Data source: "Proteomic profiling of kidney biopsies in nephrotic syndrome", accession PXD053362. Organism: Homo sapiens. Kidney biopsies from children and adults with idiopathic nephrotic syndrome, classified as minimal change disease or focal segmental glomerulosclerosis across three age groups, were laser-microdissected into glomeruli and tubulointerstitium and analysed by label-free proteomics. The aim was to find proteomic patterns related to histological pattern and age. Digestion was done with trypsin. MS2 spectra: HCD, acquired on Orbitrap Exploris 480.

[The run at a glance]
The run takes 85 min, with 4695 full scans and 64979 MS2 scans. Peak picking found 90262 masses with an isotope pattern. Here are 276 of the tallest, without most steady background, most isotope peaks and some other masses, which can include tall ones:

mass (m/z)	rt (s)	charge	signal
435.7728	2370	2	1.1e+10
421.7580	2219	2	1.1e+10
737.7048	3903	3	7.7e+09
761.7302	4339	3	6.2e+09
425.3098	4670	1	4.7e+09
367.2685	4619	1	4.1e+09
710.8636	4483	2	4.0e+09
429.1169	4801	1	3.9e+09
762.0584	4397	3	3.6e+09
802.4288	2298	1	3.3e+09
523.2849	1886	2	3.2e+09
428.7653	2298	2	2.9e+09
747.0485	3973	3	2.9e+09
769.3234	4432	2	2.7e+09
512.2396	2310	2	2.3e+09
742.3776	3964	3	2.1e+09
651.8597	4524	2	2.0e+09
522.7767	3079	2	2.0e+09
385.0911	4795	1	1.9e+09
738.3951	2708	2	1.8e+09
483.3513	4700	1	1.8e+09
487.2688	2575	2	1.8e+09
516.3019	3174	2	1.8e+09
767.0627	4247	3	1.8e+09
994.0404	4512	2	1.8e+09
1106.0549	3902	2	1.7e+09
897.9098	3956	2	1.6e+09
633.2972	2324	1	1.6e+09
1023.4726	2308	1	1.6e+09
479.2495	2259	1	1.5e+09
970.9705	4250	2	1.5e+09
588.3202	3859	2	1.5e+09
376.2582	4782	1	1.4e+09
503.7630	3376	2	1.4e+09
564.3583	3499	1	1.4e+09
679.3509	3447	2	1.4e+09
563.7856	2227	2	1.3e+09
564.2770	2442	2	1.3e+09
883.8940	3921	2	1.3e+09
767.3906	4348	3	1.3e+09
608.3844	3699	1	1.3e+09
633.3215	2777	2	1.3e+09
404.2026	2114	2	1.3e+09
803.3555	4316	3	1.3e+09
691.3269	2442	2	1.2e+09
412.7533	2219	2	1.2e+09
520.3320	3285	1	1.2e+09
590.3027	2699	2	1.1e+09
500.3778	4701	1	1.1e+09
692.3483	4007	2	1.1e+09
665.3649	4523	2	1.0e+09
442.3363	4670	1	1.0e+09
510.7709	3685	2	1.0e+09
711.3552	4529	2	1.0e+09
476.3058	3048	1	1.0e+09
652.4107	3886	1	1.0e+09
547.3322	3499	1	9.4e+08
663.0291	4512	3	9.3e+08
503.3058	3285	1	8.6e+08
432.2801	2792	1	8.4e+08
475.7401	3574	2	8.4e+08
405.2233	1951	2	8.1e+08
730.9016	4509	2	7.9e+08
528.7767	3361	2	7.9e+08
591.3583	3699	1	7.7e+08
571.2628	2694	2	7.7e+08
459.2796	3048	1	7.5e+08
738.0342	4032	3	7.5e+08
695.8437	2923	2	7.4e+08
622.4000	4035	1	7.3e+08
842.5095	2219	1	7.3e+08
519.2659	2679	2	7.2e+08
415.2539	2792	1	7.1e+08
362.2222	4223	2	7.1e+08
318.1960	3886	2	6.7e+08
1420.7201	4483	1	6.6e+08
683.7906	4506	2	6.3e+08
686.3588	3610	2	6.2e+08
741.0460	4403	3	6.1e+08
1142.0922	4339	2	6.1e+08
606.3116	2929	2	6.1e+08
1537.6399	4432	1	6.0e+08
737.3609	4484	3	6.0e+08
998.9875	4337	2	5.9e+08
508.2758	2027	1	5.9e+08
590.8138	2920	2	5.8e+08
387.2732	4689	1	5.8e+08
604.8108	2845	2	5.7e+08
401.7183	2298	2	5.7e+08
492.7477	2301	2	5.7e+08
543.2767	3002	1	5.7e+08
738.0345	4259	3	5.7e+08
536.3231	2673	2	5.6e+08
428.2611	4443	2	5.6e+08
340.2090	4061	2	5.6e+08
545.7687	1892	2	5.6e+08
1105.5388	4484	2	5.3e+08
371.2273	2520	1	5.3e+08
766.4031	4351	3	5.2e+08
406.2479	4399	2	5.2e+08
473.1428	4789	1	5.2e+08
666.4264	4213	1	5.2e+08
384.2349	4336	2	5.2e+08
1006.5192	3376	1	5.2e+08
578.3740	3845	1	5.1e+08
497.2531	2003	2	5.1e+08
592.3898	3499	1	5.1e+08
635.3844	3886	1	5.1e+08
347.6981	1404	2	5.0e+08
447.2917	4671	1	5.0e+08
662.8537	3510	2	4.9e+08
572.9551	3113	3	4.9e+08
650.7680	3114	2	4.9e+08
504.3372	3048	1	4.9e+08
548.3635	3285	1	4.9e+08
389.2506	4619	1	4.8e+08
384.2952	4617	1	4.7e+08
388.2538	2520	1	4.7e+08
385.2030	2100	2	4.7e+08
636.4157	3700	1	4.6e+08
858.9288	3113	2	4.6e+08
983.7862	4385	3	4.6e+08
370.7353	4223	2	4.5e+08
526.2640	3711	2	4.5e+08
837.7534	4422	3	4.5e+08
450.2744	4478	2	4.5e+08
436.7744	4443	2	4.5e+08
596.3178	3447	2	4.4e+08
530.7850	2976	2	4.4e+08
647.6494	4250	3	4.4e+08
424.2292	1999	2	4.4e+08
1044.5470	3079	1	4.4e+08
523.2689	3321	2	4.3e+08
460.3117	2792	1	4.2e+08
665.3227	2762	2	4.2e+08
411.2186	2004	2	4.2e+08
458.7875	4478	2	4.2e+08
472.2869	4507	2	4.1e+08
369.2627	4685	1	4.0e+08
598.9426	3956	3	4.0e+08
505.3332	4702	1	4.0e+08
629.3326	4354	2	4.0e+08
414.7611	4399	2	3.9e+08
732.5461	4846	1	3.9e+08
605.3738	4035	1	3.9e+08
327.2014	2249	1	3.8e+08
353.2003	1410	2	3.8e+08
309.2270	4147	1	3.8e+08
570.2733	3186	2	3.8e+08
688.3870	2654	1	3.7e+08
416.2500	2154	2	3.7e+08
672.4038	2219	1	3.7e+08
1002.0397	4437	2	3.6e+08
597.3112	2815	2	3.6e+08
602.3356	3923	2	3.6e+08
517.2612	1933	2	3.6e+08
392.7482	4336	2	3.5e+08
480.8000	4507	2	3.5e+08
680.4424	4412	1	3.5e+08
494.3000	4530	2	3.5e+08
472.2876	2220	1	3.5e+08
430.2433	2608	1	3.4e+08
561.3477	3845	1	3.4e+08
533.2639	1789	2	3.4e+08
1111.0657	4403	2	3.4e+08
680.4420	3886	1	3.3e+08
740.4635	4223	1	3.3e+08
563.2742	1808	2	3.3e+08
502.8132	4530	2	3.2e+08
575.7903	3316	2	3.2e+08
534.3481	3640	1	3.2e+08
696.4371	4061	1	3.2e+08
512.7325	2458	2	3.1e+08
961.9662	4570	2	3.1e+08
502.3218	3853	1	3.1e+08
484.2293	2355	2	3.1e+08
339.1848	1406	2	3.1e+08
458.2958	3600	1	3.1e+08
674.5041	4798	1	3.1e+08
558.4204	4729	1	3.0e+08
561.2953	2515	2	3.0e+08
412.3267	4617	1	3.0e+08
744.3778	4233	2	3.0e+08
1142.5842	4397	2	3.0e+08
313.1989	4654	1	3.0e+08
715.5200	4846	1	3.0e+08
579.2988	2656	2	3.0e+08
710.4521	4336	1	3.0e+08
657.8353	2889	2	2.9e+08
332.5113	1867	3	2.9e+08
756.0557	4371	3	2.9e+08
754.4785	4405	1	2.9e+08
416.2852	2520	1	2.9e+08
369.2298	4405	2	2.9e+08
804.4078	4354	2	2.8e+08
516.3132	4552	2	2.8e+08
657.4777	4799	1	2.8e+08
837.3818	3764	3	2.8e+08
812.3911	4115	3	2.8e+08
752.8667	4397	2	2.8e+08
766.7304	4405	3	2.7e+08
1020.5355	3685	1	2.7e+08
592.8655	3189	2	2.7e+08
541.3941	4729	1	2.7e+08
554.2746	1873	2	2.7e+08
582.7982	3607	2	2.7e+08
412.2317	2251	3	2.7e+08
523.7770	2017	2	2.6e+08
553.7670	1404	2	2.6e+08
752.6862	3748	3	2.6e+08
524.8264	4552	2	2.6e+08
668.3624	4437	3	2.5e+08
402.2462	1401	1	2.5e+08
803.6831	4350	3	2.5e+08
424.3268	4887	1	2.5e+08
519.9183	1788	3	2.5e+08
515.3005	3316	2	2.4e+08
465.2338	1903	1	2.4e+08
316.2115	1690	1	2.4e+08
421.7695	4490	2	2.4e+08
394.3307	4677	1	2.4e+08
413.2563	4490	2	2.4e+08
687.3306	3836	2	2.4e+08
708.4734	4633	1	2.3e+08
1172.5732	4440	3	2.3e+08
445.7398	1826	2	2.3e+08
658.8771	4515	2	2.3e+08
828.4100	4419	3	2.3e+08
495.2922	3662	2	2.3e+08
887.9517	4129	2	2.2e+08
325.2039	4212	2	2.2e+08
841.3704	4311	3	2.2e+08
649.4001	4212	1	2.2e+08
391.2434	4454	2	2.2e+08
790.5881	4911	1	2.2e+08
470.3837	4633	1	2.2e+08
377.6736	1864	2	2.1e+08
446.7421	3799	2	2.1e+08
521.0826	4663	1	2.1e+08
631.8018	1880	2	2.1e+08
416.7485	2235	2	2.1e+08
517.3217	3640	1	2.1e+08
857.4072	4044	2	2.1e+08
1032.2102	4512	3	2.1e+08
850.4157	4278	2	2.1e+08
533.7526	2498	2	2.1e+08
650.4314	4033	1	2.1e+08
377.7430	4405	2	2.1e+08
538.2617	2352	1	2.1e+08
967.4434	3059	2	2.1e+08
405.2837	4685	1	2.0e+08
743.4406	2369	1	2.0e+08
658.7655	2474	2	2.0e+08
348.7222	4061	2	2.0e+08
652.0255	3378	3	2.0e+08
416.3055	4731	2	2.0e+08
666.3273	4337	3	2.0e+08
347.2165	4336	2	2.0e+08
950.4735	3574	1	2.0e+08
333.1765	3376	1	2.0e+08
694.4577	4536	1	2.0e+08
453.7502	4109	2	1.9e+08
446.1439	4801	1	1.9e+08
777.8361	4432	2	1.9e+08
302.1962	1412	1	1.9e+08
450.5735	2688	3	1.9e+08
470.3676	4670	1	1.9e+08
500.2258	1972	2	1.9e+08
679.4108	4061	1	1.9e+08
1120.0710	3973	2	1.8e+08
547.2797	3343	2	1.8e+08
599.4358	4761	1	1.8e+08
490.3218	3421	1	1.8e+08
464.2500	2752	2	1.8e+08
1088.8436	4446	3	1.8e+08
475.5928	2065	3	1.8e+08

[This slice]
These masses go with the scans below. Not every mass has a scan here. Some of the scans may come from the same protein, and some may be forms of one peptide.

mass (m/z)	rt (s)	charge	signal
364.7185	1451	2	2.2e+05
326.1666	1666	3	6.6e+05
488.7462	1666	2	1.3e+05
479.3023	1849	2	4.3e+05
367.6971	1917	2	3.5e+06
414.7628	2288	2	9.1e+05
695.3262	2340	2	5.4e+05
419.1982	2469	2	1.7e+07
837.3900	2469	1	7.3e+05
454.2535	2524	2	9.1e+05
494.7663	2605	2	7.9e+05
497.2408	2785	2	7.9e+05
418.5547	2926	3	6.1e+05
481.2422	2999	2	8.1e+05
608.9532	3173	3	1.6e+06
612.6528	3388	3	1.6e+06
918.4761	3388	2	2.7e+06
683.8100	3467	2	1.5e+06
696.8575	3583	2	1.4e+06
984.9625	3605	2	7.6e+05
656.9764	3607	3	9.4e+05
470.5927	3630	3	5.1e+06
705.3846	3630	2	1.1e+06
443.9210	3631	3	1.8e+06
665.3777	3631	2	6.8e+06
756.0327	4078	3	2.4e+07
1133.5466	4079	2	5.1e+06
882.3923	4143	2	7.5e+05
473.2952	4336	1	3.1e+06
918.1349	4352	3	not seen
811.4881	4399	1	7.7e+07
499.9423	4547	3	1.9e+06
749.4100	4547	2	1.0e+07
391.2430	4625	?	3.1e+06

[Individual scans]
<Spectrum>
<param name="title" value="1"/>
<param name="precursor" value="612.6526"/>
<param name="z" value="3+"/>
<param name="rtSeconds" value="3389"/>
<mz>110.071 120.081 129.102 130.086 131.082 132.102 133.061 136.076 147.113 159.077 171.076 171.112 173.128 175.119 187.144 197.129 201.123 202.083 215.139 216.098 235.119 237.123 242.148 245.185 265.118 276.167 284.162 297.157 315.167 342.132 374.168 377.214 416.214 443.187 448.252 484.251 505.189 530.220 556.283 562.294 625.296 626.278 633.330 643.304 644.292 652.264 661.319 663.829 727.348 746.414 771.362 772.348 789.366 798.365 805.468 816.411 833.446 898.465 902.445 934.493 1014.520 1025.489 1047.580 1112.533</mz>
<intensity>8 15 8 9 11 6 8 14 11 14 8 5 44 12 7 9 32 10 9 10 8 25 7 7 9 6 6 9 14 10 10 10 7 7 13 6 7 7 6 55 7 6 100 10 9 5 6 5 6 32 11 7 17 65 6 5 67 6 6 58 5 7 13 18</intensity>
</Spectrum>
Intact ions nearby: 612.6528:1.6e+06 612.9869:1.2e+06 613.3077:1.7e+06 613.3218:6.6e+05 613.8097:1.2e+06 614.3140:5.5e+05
Rank 1: ASNTSSLQITSIANATTR
Probability: 99%
Source protein: Hydroxyacyl-coenzyme A dehydrogenase, mitochondrial (HADH, Q16836)
Peak annotations: a2 (131.08), b2 (159.08), internal SL-CO (173.13), y1 (175.12), internal IT-CO (187.14), internal IT-H2O (197.13), internal SL (201.12), internal SN (202.08), internal IT (215.14), internal NT (216.10), internal LQ (242.15), y2 (276.17), b4 (374.17), y3 (377.21), internal SSLQ (416.21), b5-H2O (443.19), y4 (448.25), b6-H2O (530.22), y5 (562.29), y6 (633.33), b7-H2O (643.30), b7-NH3 (644.29), b7 (661.32), y7 (746.41), b8-H2O (771.36), b8-NH3 (772.35), b8 (789.37), y8-NH3 (816.41), y8 (833.45), y9 (934.49), y10 (1047.58)

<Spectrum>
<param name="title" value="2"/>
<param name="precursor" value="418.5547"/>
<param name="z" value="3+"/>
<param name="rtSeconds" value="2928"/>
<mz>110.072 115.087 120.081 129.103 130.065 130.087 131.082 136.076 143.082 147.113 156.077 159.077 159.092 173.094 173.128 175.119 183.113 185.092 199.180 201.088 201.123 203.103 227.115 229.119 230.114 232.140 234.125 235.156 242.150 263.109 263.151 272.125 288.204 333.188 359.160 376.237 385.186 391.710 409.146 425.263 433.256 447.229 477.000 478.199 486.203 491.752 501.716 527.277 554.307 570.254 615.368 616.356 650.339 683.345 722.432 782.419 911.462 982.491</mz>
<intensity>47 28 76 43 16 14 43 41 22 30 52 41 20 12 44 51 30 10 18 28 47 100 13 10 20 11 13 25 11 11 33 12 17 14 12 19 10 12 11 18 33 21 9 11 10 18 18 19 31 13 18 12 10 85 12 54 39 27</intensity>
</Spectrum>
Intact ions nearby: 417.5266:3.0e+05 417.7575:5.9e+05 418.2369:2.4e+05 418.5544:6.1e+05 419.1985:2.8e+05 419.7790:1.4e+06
Rank 1: LSAAEVEEHLR
Probability: 99%
Source protein: Ketimine reductase mu-crystallin (CRYM, Q14894)
Peak annotations: imm. H (110.07), a2 (173.13), y1 (175.12), b2-H2O (183.11), b2 (201.12), internal SAA (230.11), internal AAE (272.13), y2 (288.20), y6 2+ (391.71), y3 (425.26), y7-H2O 2+ (447.23), y8 2+ (491.75), y9 2+ (527.28), y4 (554.31), y5 (683.35), y6 (782.42), y7 (911.46), y8 (982.49)

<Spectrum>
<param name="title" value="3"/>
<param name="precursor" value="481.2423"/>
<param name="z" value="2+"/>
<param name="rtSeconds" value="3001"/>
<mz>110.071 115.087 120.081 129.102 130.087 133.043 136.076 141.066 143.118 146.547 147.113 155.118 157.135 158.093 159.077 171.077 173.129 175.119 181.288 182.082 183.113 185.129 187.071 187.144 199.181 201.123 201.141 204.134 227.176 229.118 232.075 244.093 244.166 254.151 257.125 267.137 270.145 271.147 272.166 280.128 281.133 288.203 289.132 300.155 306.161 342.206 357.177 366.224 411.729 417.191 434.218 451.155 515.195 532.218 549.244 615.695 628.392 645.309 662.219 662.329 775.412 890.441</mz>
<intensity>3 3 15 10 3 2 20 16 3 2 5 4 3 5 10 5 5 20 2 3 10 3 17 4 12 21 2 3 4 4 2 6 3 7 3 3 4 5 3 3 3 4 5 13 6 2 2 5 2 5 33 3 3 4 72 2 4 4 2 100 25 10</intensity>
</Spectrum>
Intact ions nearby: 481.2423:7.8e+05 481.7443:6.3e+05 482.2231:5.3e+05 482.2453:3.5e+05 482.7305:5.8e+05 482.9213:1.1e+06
Rank 1: ADILDQMR
Probability: 99%
Source protein: Aspartoacylase (ASPA, P45381)
Peak annotations: y1-NH3 (158.09), a2 (159.08), y1 (175.12), b2 (187.07), internal IL-CO (199.18), internal DI-CO (201.12), internal IL (227.18), internal DI (229.12), internal DQ (244.09), y2-NH3 (289.13), b3 (300.16), y2 (306.16), internal LDQ (357.18), y3-NH3 (417.19), y3 (434.22), y4-NH3 (532.22), y4 (549.24), y5-NH3 (645.31), y5 (662.33), y6 (775.41), y7 (890.44)

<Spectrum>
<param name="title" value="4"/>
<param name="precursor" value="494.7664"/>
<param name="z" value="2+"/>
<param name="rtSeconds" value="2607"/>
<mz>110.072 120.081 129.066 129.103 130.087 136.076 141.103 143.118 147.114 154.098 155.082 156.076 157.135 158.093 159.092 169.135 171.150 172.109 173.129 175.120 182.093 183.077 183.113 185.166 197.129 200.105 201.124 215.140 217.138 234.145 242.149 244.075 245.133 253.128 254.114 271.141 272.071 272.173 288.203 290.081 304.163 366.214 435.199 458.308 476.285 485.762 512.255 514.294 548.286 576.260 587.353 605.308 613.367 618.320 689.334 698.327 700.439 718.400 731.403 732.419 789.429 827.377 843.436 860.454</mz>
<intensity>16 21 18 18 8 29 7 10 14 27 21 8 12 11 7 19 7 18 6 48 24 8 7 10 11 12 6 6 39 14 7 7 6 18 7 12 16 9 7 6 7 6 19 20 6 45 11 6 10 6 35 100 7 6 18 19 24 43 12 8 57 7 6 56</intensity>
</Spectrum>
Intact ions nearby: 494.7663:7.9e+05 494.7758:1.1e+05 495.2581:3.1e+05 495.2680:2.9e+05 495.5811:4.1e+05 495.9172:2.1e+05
Rank 1: QAALGLMER
Probability: 99%
Source protein: Secernin-2 (SCRN2, Q96FV2)
Peak annotations: y1-NH3 (158.09), a2 (172.11), y1 (175.12), b2-H2O (182.09), b2-NH3 (183.08), b2 (200.11), internal LM-CO (217.14), internal ALG (242.15), internal LM (245.13), b3-H2O (253.13), b3-NH3 (254.11), b3 (271.14), y2 (304.16), b4-H2O (366.21), y3 (435.20), prec-H2O 2+ (485.76), y4 (548.29), y5 (605.31), y6 (718.40), y7 (789.43), y8-NH3 (843.44)

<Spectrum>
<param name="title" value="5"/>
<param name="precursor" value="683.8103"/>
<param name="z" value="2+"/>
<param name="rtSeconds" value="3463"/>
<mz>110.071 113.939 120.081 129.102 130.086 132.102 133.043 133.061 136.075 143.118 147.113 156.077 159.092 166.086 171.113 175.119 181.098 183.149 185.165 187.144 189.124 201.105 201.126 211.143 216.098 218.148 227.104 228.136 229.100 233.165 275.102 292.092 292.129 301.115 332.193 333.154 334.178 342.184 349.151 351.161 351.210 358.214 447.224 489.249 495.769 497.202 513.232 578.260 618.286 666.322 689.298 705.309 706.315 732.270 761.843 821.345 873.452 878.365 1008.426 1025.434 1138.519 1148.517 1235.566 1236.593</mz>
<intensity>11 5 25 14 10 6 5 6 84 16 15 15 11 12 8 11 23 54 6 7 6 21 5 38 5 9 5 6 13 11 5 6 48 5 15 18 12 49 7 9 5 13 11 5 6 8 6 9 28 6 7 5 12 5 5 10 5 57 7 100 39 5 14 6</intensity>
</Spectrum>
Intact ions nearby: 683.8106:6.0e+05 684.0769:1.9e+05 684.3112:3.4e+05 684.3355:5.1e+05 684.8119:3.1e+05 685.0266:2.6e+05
Rank 1: MPLFGDQMDNAK
Probability: 99%
Source protein: UDP-glucuronosyltransferase 1A6 (UGT1A6, P19224) (or a close relative)
Peak annotations: imm. F (120.08), y1-H2O (129.10), y1-NH3 (130.09), y1 (147.11), internal PL-CO (183.15), a2 (201.11), y2-NH3 (201.13), internal PL (211.14), y2 (218.15), b2 (229.10), internal GDQ (301.12), y3 (332.19), b3 (342.18), internal PLF (358.21), y4 (447.22), b4 (489.25), y5 (578.26), y11 2+ (618.29), y6-NH3 (689.30), y6 (706.32), y7 (821.35), y8 (878.37), y9 (1025.43), y10 (1138.52), y11 (1235.57)

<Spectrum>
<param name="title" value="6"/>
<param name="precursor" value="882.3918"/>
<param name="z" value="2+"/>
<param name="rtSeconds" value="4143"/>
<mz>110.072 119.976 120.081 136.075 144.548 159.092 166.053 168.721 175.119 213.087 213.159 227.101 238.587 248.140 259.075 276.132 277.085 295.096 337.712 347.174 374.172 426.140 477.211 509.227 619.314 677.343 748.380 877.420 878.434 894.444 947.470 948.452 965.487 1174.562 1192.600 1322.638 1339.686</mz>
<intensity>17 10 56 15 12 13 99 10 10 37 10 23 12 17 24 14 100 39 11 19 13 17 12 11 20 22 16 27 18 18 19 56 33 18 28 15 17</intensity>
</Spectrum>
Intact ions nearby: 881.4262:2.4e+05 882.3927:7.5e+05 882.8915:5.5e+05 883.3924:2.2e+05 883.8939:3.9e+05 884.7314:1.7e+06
Rank 1: QFAPIHAEAPEFMEM(+15.99)
Probability: 99%
Source protein: ATP synthase F(1) complex subunit beta, mitochondrial (ATP5F1B, P06576)
Peak annotations: imm. H (110.07), imm. F (120.08), y1 (166.05), internal PE (227.10), a2 (248.14), b2 (276.13), y2-H2O (277.09), y2 (295.10), b3 (347.17), internal PEF (374.17), y3 (426.14), b6-NH3 (677.34), b7-NH3 (748.38), b8-NH3 (877.42), b8 (894.44), b9-H2O (947.47), b9-NH3 (948.45), b9 (965.49), b11-NH3 (1174.56)

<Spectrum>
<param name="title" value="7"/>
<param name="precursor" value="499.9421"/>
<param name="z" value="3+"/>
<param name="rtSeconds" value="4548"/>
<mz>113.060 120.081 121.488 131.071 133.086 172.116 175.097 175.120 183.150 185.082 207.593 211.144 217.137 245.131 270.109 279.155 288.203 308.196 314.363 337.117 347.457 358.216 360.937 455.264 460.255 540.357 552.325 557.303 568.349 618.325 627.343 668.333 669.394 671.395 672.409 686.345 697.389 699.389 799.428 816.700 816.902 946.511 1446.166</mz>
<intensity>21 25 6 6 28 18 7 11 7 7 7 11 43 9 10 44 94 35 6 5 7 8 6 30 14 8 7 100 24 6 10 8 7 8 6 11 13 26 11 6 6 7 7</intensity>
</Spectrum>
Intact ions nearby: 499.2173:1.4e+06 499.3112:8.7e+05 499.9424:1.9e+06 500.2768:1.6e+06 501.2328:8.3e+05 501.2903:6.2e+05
Rank 1: MLPPLFLEPGDLR
Probability: 99%
Source protein: Cytochrome c oxidase subunit 2 (MT-CO2, P00403)
Peak annotations: imm. F (120.08), y1 (175.12), internal LP-CO (183.15), internal LP (211.14), a2 (217.14), b2 (245.13), internal PGD (270.11), y5 2+ (279.16), y2 (288.20), internal LPP (308.20), internal PPLF (455.26), y4 (460.26), b5 (552.33), y5 (557.30), internal PPLFL (568.35), y11 2+ (627.34), y6-H2O (668.33), a6 (671.40), y6 (686.35), internal PPLFLE (697.39), b6 (699.39), y7 (799.43), y8 (946.51)

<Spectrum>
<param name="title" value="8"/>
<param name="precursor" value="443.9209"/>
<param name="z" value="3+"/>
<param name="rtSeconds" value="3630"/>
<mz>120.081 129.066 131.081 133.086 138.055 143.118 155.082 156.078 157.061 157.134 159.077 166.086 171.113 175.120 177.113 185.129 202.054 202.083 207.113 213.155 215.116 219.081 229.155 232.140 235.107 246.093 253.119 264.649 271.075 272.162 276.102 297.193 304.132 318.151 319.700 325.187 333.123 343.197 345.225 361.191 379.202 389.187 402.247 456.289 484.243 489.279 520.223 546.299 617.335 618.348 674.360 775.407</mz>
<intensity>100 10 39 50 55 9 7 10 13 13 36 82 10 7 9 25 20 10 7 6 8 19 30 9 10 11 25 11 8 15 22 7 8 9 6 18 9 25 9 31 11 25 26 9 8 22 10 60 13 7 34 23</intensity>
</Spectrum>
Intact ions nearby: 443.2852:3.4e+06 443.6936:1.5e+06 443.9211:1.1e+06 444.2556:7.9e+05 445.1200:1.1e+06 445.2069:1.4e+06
Rank 1: SALALVTGAGSGIGR
Probability: 99%
Source protein: (3R)-3-hydroxyacyl-CoA dehydrogenase (HSD17B8, Q92506)
Peak annotations: a2 (131.08), b2 (159.08), y1 (175.12), internal GSG (202.08), y2-NH3 (215.12), y2 (232.14), y6-H2O 2+ (264.65), b3 (272.16), b4-H2O (325.19), b4 (343.20), y3 (345.23), y9-H2O 2+ (379.20), y4 (402.25), y5 (489.28), y6 (546.30), y7 (617.34), y8 (674.36), y9 (775.41)

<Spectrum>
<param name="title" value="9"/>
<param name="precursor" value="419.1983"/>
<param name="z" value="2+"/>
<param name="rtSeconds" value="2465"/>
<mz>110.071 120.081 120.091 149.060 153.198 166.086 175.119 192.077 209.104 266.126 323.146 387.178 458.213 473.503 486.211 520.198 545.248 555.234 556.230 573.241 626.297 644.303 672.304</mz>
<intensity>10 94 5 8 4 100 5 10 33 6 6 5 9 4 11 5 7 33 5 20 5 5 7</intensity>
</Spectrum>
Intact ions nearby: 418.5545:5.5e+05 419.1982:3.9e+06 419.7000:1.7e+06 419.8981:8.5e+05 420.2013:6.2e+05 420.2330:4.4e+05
Rank 1: AHGGYSVF
Probability: 99%
Source protein: ATP synthase F(1) complex subunit beta, mitochondrial (ATP5F1B, P06576)
Peak annotations: imm. H (110.07), imm. F (120.08), y1 (166.09), b2 (209.10), b3 (266.13), b4 (323.15), a5 (458.21), b5 (486.21), a6 (545.25), b6-H2O (555.23), b6 (573.24), b7 (672.30)

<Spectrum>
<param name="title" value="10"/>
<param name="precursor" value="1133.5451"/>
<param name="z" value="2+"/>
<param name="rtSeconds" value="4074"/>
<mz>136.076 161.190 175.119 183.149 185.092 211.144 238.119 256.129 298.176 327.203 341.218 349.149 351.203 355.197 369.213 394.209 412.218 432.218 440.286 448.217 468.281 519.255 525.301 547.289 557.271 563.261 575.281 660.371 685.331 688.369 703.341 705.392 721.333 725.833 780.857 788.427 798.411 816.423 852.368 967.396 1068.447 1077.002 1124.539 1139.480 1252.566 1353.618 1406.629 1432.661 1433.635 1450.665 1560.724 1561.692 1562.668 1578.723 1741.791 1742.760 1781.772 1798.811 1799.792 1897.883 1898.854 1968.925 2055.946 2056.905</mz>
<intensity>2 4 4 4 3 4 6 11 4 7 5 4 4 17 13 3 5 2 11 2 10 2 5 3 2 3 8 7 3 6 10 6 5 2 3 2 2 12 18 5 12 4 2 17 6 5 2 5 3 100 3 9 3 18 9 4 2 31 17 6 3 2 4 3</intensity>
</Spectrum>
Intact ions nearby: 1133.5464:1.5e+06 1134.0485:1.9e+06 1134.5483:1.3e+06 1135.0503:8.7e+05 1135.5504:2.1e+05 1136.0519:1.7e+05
Rank 1: IPSAVGYQPTLATDMGTMQER
Probability: 99%
Source protein: ATP synthase F(1) complex subunit beta, mitochondrial (ATP5F1B, P06576)
Peak annotations: imm. Y (136.08), y1 (175.12), a2 (183.15), internal PS (185.09), b2 (211.14), internal PSA-H2O (238.12), internal PSA (256.13), b3 (298.18), a4 (341.22), internal GYQ (349.15), b4-H2O (351.20), internal PSAV (355.20), b4 (369.21), internal PSAVG (412.22), y3 (432.22), a5 (440.29), internal VGYQ (448.22), b5 (468.28), b6 (525.30), y4 (563.26), internal PSAVGY (575.28), a7 (660.37), b7 (688.37), y6 (721.33), y13 2+ (725.83), y14-H2O 2+ (780.86), a8 (788.43), b8-H2O (798.41), b8 (816.42), y7 (852.37), y8 (967.40), y9 (1068.45), y20 2+ (1077.00), prec-H2O 2+ (1124.54), y10 (1139.48), y11 (1252.57), y12 (1353.62), y13-H2O (1432.66), y13-NH3 (1433.64), y13 (1450.67), y14-H2O (1560.72), y14-NH3 (1561.69), y14 (1578.72), y15 (1741.79), y16-NH3 (1781.77), y16 (1798.81), y17 (1897.88), y18 (1968.93), y19 (2055.95)

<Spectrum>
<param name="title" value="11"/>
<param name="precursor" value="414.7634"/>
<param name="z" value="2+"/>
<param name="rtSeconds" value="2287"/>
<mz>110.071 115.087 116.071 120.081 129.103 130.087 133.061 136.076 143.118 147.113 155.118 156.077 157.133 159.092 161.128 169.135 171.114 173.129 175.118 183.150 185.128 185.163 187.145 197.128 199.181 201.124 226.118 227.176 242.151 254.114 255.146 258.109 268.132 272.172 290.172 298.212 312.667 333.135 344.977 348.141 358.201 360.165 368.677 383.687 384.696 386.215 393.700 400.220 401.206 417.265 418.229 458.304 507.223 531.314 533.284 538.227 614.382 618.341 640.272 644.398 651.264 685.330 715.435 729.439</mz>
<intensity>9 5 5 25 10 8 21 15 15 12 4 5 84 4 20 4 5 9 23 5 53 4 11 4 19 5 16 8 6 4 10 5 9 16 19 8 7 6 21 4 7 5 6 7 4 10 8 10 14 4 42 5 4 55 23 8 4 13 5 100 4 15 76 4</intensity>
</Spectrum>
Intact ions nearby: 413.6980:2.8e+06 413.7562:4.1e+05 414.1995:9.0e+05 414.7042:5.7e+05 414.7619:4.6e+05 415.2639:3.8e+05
Rank 1: LALIQE(+14.02)K
Probability: 85%
Close rivals: LALIQEK(+14.02), 5%
Source protein: Glutathione S-transferase A2 (GSTA2, P09210)
Peak annotations, assuming the first: y1-H2O (129.10), y1-NH3 (130.09), y1 (147.11), a2 (157.13), b2 (185.13), internal LI-CO (199.18), internal LI (227.18), internal IQ (242.15), y2 (290.17), b3 (298.21), y3-H2O (400.22), y3-NH3 (401.21), y3 (418.23), y4 (531.31), y5 (644.40), y6 (715.44)

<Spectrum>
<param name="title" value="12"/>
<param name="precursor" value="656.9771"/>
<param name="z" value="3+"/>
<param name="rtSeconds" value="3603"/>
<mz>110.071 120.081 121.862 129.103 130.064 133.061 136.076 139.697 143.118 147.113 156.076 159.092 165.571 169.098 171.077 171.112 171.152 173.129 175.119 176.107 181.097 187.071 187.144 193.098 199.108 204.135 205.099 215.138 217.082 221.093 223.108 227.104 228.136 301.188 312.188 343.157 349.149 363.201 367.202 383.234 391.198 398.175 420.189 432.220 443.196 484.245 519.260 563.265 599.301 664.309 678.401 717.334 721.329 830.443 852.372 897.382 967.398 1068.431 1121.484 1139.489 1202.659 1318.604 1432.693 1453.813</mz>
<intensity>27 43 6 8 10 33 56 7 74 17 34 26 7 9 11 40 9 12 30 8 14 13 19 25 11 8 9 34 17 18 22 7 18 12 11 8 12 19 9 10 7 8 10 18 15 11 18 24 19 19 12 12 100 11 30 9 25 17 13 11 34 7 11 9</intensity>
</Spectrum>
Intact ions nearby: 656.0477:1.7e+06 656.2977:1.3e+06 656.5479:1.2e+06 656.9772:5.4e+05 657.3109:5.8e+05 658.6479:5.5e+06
Against scan 10, the neutral mass is about 297.17 Da lighter. The peaks in common include that scan's y1, y3, y4, y6, y7, y8, y9 and y10. Shifted by that mass: that scan's b5 to 171.11 (b2 here), b6 to 228.14 (b3 here), b7 to 391.20 (b4 here), b8 to 519.26 (b5 here).
Rank 1: AVGYQPTLATDMGTMQER
Probability: 99%
Source protein: ATP synthase F(1) complex subunit beta, mitochondrial (ATP5F1B, P06576)
Peak annotations: imm. Y (136.08), a2 (143.12), b2 (171.11), y1 (175.12), internal PT-H2O (181.10), internal TL-CO (187.14), internal GY-CO (193.10), internal PT (199.11), internal TL (215.14), internal TD (217.08), internal GY (221.09), b3 (228.14), internal GYQ (349.15), a4 (363.20), b4 (391.20), y3 (432.22), b5 (519.26), y4 (563.27), internal PTLATD (599.30), y5 (664.31), y13-NH3 2+ (717.33), y6 (721.33), b8 (830.44), y7 (852.37), y8 (967.40), y9 (1068.43), y10-H2O (1121.48), y10 (1139.49)

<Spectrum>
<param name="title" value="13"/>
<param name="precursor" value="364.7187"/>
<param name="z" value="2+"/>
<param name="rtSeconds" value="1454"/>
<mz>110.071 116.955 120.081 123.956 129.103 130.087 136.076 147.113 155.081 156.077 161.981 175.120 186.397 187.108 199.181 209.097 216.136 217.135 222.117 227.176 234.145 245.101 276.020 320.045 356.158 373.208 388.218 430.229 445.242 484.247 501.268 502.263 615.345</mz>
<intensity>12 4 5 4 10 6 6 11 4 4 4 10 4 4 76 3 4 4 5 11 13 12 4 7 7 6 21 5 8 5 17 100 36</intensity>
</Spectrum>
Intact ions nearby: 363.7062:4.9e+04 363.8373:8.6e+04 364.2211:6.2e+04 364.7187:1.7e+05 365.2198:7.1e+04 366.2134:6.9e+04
Rank 1: LLGGPGSK
Probability: 99%
Source protein: (3R)-3-hydroxyacyl-CoA dehydrogenase (HSD17B8, Q92506)
Peak annotations: y1-H2O (129.10), y1-NH3 (130.09), y1 (147.11), internal GP (155.08), a2 (199.18), y2-H2O (216.14), b2 (227.18), y2 (234.15), y4 (388.22), y5 (445.24), y6 (502.26), y7 (615.35)

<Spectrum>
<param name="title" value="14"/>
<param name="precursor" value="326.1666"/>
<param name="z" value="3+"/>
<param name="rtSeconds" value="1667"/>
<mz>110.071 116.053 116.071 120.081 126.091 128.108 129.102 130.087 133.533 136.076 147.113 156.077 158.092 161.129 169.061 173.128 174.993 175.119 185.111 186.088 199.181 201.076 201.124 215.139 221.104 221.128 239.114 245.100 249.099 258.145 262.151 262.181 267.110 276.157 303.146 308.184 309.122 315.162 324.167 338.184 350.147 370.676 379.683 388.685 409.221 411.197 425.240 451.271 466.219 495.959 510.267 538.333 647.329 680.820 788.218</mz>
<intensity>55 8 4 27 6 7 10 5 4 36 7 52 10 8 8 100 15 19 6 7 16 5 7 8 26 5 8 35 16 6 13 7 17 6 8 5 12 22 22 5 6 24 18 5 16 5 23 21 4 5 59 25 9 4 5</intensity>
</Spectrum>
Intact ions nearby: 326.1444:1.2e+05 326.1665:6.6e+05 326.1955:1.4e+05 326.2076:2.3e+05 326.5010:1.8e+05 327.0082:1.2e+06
Rank 1: SLEHTFSR
Probability: 99%
Source protein: UDP-glucuronosyltransferase 1A6 (UGT1A6, P19224)
Peak annotations: imm. H (110.07), imm. F (120.08), y1-NH3 (158.09), a2 (173.13), y1 (175.12), b2 (201.12), internal HT-H2O (221.10), internal HT (239.11), internal EH-H2O (249.10), y2 (262.15), internal EH (267.11), y5-H2O 2+ (315.16), y5 2+ (324.17), y6-H2O 2+ (379.68), y6 2+ (388.69), y3 (409.22), y4 (510.27), y5 (647.33)

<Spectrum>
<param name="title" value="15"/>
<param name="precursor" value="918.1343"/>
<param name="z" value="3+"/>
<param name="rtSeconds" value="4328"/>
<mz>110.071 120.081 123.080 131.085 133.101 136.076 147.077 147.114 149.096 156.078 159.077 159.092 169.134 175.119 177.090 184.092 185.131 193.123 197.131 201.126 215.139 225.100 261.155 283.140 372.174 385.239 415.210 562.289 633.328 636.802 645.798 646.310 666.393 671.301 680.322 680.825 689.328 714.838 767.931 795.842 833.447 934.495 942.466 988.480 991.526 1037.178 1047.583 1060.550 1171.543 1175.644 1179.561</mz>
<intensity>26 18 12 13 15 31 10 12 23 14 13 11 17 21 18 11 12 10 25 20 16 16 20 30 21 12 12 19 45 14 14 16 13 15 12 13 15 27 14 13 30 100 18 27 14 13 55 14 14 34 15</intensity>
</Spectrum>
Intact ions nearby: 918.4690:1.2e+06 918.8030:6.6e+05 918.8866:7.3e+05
Against scan 1, the neutral mass is about 916.45 Da heavier. Shared peaks include that scan's y1, y5, y6, y8, y9 and y10.
Rank 1: FAAEHTIFASNTSSLQITSIANATTR
Probability: 90%
Source protein: Hydroxyacyl-coenzyme A dehydrogenase, mitochondrial (HADH, Q16836)
Peak annotations: imm. H (110.07), imm. F (120.08), internal AS (159.08), y1 (175.12), internal TI (215.14), y5 (562.29), y6 (633.33), b12-H2O 2+ (636.80), b12 2+ (645.80), b13-H2O 2+ (680.32), b13-NH3 2+ (680.83), b13 2+ (689.33), y8 (833.45), y9 (934.50), b9 (988.48), y10 (1047.58), b20 2+ (1060.55), b11-H2O (1171.54), y11 (1175.64)

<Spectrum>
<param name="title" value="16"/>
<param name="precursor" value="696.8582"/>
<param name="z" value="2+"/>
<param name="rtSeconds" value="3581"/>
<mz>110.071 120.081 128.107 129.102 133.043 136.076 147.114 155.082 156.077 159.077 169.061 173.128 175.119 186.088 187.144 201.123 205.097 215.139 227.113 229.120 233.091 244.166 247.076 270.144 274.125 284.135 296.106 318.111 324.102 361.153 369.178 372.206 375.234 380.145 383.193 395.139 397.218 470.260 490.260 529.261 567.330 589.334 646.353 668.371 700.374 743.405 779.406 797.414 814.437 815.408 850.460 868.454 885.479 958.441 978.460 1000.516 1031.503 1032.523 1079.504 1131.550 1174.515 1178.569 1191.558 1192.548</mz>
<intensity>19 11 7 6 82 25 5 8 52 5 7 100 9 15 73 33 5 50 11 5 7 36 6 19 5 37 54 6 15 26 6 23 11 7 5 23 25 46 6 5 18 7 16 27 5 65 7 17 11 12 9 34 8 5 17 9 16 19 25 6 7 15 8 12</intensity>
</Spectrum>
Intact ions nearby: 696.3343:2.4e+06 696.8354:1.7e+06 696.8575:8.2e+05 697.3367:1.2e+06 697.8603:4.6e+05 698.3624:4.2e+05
Rank 1: TLVTYDMVPEPK
Probability: 99%
Source protein: Cytochrome c oxidase subunit 5A, mitochondrial (COX5A, P20674)
Peak annotations: y1-H2O (129.10), imm. Y (136.08), y1 (147.11), a2 (187.14), b2 (215.14), y2 (244.17), internal TYD (380.15), y4 (470.26), y6 (700.37), y7 (815.41), y8 (978.46), y9 (1079.50), b10-H2O (1131.55), y10 (1178.57)

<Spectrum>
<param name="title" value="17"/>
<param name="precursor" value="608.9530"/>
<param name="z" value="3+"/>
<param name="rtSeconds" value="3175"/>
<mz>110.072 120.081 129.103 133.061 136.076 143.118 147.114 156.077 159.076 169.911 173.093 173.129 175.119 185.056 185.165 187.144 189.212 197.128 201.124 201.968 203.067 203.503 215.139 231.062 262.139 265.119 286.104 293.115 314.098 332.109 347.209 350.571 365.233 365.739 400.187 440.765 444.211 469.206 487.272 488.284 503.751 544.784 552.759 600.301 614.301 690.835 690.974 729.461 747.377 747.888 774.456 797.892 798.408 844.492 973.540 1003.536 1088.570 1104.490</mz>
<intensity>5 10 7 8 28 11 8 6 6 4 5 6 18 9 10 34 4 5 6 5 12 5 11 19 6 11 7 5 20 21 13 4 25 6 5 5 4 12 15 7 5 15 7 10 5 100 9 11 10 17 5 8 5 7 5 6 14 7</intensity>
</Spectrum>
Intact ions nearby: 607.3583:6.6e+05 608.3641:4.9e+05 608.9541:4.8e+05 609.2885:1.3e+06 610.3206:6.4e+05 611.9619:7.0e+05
Rank 1: DDTIYEDEDVK(+14.02)EAIR
Probability: 85%
Source protein: Cytochrome b-c1 complex subunit 7 (UQCRB, P14927)
Peak annotations: imm. Y (136.08), y1 (175.12), internal TI-CO (187.14), internal TI-H2O (197.13), a2 (203.07), internal TI (215.14), b2 (231.06), internal YE-CO (265.12), internal YE (293.12), b3-H2O (314.10), b3 (332.11), y6 2+ (365.23), y8 2+ (487.27), y4 (488.28), y9 2+ (544.78), y10-H2O 2+ (600.30), y11 2+ (690.84), y6 (729.46), y12 2+ (747.38), y13 2+ (797.89), y7 (844.49), y8 (973.54), y9 (1088.57)

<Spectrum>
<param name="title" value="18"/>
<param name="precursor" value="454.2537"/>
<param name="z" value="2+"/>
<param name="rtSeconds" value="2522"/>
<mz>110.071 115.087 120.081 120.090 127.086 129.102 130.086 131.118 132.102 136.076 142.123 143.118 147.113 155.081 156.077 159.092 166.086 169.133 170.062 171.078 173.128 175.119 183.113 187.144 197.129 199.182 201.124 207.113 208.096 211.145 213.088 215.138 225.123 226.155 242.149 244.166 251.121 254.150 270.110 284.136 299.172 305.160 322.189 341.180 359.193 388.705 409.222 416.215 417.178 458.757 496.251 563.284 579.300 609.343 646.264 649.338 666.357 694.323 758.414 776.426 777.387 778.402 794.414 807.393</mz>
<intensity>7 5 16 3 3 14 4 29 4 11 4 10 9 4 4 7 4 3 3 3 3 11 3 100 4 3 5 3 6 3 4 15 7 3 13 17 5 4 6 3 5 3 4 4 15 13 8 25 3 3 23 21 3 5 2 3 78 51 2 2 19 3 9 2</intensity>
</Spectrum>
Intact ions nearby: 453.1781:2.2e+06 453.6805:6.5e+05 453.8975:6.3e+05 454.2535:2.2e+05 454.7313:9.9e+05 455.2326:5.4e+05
Rank 1: LQGISSFR
Probability: 99%
Source protein: Collagen alpha-2(VI) chain (COL6A2, P12110)
Peak annotations: imm. F (120.08), y1 (175.12), b2-NH3 (225.12), b2 (242.15), b3 (299.17), y2-NH3 (305.16), y2 (322.19), y7-H2O 2+ (388.71), y3 (409.22), y4 (496.25), y5 (609.34), y6-NH3 (649.34), y6 (666.36), y7-NH3 (777.39), y7 (794.41)

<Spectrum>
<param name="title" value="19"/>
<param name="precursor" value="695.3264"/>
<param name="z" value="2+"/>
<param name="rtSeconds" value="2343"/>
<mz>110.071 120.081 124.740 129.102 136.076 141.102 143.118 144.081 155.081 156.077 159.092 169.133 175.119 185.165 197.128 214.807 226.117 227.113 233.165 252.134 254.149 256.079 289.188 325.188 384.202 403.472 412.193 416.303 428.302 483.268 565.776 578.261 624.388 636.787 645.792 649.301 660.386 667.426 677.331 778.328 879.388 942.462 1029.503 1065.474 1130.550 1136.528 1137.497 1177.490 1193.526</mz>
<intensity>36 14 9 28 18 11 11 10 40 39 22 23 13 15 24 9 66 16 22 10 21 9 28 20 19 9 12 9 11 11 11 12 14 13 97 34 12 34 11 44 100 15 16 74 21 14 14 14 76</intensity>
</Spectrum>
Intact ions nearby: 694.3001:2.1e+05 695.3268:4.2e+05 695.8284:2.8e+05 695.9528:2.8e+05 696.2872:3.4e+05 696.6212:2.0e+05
Rank 1: VPGAWTEAC(+57.02)EQK(+14.02)
Probability: 45%
Close rivals: VPGAWTEAC(+57.02)E(+14.02)QK, 30%
Source protein: Cytosolic 10-formyltetrahydrofolate dehydrogenase (ALDH1L1, O75891), if the peptide is right
Peak annotations, assuming the first: y1-H2O (143.12), internal PG (155.08), imm. W (159.09), a2 (169.13), b2 (197.13), internal PGA (226.12), b3 (254.15), y2 (289.19), b4 (325.19), y4 (578.26), y11-H2O 2+ (636.79), y11 2+ (645.79), y5 (649.30), y6 (778.33), y7 (879.39), y8 (1065.47), y10 (1193.53)

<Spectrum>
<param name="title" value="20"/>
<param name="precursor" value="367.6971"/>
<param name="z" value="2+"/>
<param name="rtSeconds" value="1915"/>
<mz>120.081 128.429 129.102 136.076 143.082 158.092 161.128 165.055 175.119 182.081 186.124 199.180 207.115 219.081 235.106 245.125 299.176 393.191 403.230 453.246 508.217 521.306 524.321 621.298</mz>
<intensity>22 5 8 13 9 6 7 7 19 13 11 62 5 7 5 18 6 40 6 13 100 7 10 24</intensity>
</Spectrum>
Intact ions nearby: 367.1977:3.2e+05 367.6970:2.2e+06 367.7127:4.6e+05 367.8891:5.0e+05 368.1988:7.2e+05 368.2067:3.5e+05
Rank 1: not identified

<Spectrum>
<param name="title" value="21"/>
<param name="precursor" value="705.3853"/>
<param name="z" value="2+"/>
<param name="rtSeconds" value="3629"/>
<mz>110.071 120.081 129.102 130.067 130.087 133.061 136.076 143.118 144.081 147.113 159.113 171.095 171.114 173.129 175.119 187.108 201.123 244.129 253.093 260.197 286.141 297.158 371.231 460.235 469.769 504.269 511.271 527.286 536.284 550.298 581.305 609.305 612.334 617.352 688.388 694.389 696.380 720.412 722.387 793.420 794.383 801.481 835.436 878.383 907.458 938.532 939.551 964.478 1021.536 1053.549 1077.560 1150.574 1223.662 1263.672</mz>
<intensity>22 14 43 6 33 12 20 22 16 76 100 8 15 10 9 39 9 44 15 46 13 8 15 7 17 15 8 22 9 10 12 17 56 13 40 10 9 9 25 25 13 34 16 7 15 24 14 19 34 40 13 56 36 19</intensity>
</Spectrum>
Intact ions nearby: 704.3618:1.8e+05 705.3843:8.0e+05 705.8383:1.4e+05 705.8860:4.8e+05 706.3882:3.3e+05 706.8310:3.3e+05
Rank 1: SVGIDHLALDEIK
Probability: 99%
Source protein: Glyoxylate reductase/hydroxypyruvate reductase (GRHPR, Q9UBQ7)
Peak annotations: imm. H (110.07), y1-H2O (129.10), y1-NH3 (130.09), internal GI-CO (143.12), y1 (147.11), a2 (159.11), internal GI (171.11), b2 (187.11), b3 (244.13), internal DH (253.09), y2 (260.20), internal GID (286.14), y3-H2O (371.23), y8 2+ (469.77), y4 (504.27), b10 2+ (511.27), y9 2+ (527.29), a6 (581.31), b6 (609.31), y11 2+ (612.33), y5 (617.35), y6 (688.39), a7 (694.39), prec-H2O 2+ (696.38), b7 (722.39), b8 (793.42), y7 (801.48), y8 (938.53), b10 (1021.54), y9 (1053.55), b11 (1150.57), y11 (1223.66), b12 (1263.67)

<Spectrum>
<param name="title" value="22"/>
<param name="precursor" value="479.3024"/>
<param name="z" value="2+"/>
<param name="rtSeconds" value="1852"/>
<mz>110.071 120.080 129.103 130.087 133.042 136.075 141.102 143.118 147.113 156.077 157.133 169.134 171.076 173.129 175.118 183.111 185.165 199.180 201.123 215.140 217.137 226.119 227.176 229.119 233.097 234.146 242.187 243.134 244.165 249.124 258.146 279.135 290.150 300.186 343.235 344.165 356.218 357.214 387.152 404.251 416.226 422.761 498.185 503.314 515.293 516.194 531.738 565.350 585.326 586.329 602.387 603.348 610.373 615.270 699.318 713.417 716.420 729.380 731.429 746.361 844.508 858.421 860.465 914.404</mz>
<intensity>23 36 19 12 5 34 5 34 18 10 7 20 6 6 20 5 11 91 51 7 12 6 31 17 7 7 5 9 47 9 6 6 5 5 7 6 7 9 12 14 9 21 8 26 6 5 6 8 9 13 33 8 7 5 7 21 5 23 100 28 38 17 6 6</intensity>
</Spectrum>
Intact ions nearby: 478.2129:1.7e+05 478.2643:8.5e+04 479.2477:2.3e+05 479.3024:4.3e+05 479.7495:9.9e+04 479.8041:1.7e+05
Rank 1: none found

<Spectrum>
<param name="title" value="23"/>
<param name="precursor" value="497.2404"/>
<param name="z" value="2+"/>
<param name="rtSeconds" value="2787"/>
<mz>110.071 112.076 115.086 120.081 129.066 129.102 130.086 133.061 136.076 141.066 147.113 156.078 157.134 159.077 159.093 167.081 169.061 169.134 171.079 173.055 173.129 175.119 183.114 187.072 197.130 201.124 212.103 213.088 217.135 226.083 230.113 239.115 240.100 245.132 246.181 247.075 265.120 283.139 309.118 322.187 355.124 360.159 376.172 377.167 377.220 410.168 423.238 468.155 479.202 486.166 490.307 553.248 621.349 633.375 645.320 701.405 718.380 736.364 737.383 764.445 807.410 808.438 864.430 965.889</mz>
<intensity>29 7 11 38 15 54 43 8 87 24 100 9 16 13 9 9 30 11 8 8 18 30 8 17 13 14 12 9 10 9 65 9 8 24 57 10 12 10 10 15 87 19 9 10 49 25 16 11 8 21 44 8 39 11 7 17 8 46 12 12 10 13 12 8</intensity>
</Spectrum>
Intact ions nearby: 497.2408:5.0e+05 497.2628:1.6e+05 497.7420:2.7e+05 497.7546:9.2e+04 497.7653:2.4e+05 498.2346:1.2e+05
Rank 1: EGADMLMVK
Probability: 99%
Source protein: Delta-aminolevulinic acid dehydratase (ALAD, P13716)
Peak annotations: internal GA (129.07), y1-H2O (129.10), y1-NH3 (130.09), y1 (147.11), a2 (159.08), b2-H2O (169.06), b2 (187.07), internal ML-CO (217.14), a3 (230.11), b3-H2O (240.10), internal ML (245.13), y2 (246.18), internal DM (247.08), b4-H2O (355.12), internal DML (360.16), internal MLM (376.17), y3 (377.22), b5-H2O (486.17), y4 (490.31), y5 (621.35), y6 (736.36), y7 (807.41), y8 (864.43)

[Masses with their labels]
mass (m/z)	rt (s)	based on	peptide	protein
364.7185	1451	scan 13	LLGGPGSK	HSD17B8
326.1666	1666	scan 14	SLEHTFSR	UGT1A6
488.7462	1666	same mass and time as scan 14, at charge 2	SLEHTFSR	UGT1A6
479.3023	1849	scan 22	no label	-
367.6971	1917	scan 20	no label	-
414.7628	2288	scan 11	LALIQE(+14.02)K (site uncertain)	GSTA2
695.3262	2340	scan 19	VPGAWTEAC(+57.02)EQK(+14.02) (only a guess)	ALDH1L1, if the peptide is right
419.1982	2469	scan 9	AHGGYSVF	ATP5F1B
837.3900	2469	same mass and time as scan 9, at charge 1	AHGGYSVF	ATP5F1B
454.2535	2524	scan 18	LQGISSFR	COL6A2
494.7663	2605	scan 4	QAALGLMER	SCRN2
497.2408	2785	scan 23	EGADMLMVK	ALAD
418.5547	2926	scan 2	LSAAEVEEHLR	CRYM
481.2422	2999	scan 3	ADILDQMR	ASPA
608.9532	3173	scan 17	DDTIYEDEDVK(+14.02)EAIR	UQCRB
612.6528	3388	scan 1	ASNTSSLQITSIANATTR	HADH
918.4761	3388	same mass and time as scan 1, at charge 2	ASNTSSLQITSIANATTR	HADH
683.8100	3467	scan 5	MPLFGDQMDNAK	UGT1A6 (or a close relative)
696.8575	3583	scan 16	TLVTYDMVPEPK	COX5A
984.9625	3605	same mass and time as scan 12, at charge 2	AVGYQPTLATDMGTMQER	ATP5F1B
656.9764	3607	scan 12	AVGYQPTLATDMGTMQER	ATP5F1B
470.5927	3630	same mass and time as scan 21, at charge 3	SVGIDHLALDEIK	GRHPR
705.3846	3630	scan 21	SVGIDHLALDEIK	GRHPR
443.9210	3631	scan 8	SALALVTGAGSGIGR	HSD17B8
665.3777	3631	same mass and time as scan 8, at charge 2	SALALVTGAGSGIGR	HSD17B8
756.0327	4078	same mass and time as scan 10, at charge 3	IPSAVGYQPTLATDMGTMQER	ATP5F1B
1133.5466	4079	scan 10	IPSAVGYQPTLATDMGTMQER	ATP5F1B
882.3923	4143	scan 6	QFAPIHAEAPEFMEM(+15.99)	ATP5F1B
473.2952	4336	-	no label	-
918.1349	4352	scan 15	FAAEHTIFASNTSSLQITSIANATTR	HADH
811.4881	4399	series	probably an ethoxylated polymer, one of a series with steps of C2H4O	-
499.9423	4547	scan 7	MLPPLFLEPGDLR	MT-CO2
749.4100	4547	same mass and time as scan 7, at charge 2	MLPPLFLEPGDLR	MT-CO2
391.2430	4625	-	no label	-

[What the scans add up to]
- Scans 1 and 15: 2 peptides of Hydroxyacyl-coenzyme A dehydrogenase, mitochondrial (HADH, Q16836). These scans cover residues 137-162 of its 314 residues.
- Scans 5 and 14: 2 peptides of UDP-glucuronosyltransferase 1A6 (UGT1A6, P19224). These scans cover residues 177-184 and 390-401 of its 532 residues. 1 of the peptides could also come from a close relative.
- Scans 6, 9, 10 and 12: 4 peptides of ATP synthase F(1) complex subunit beta, mitochondrial (ATP5F1B, P06576). These scans cover residues 162-176, 226-233 and 325-345 of its 529 residues.
- Scans 8 and 13: 2 peptides of (3R)-3-hydroxyacyl-CoA dehydrogenase (HSD17B8, Q92506). These scans cover residues 11-25 and 54-61 of its 261 residues.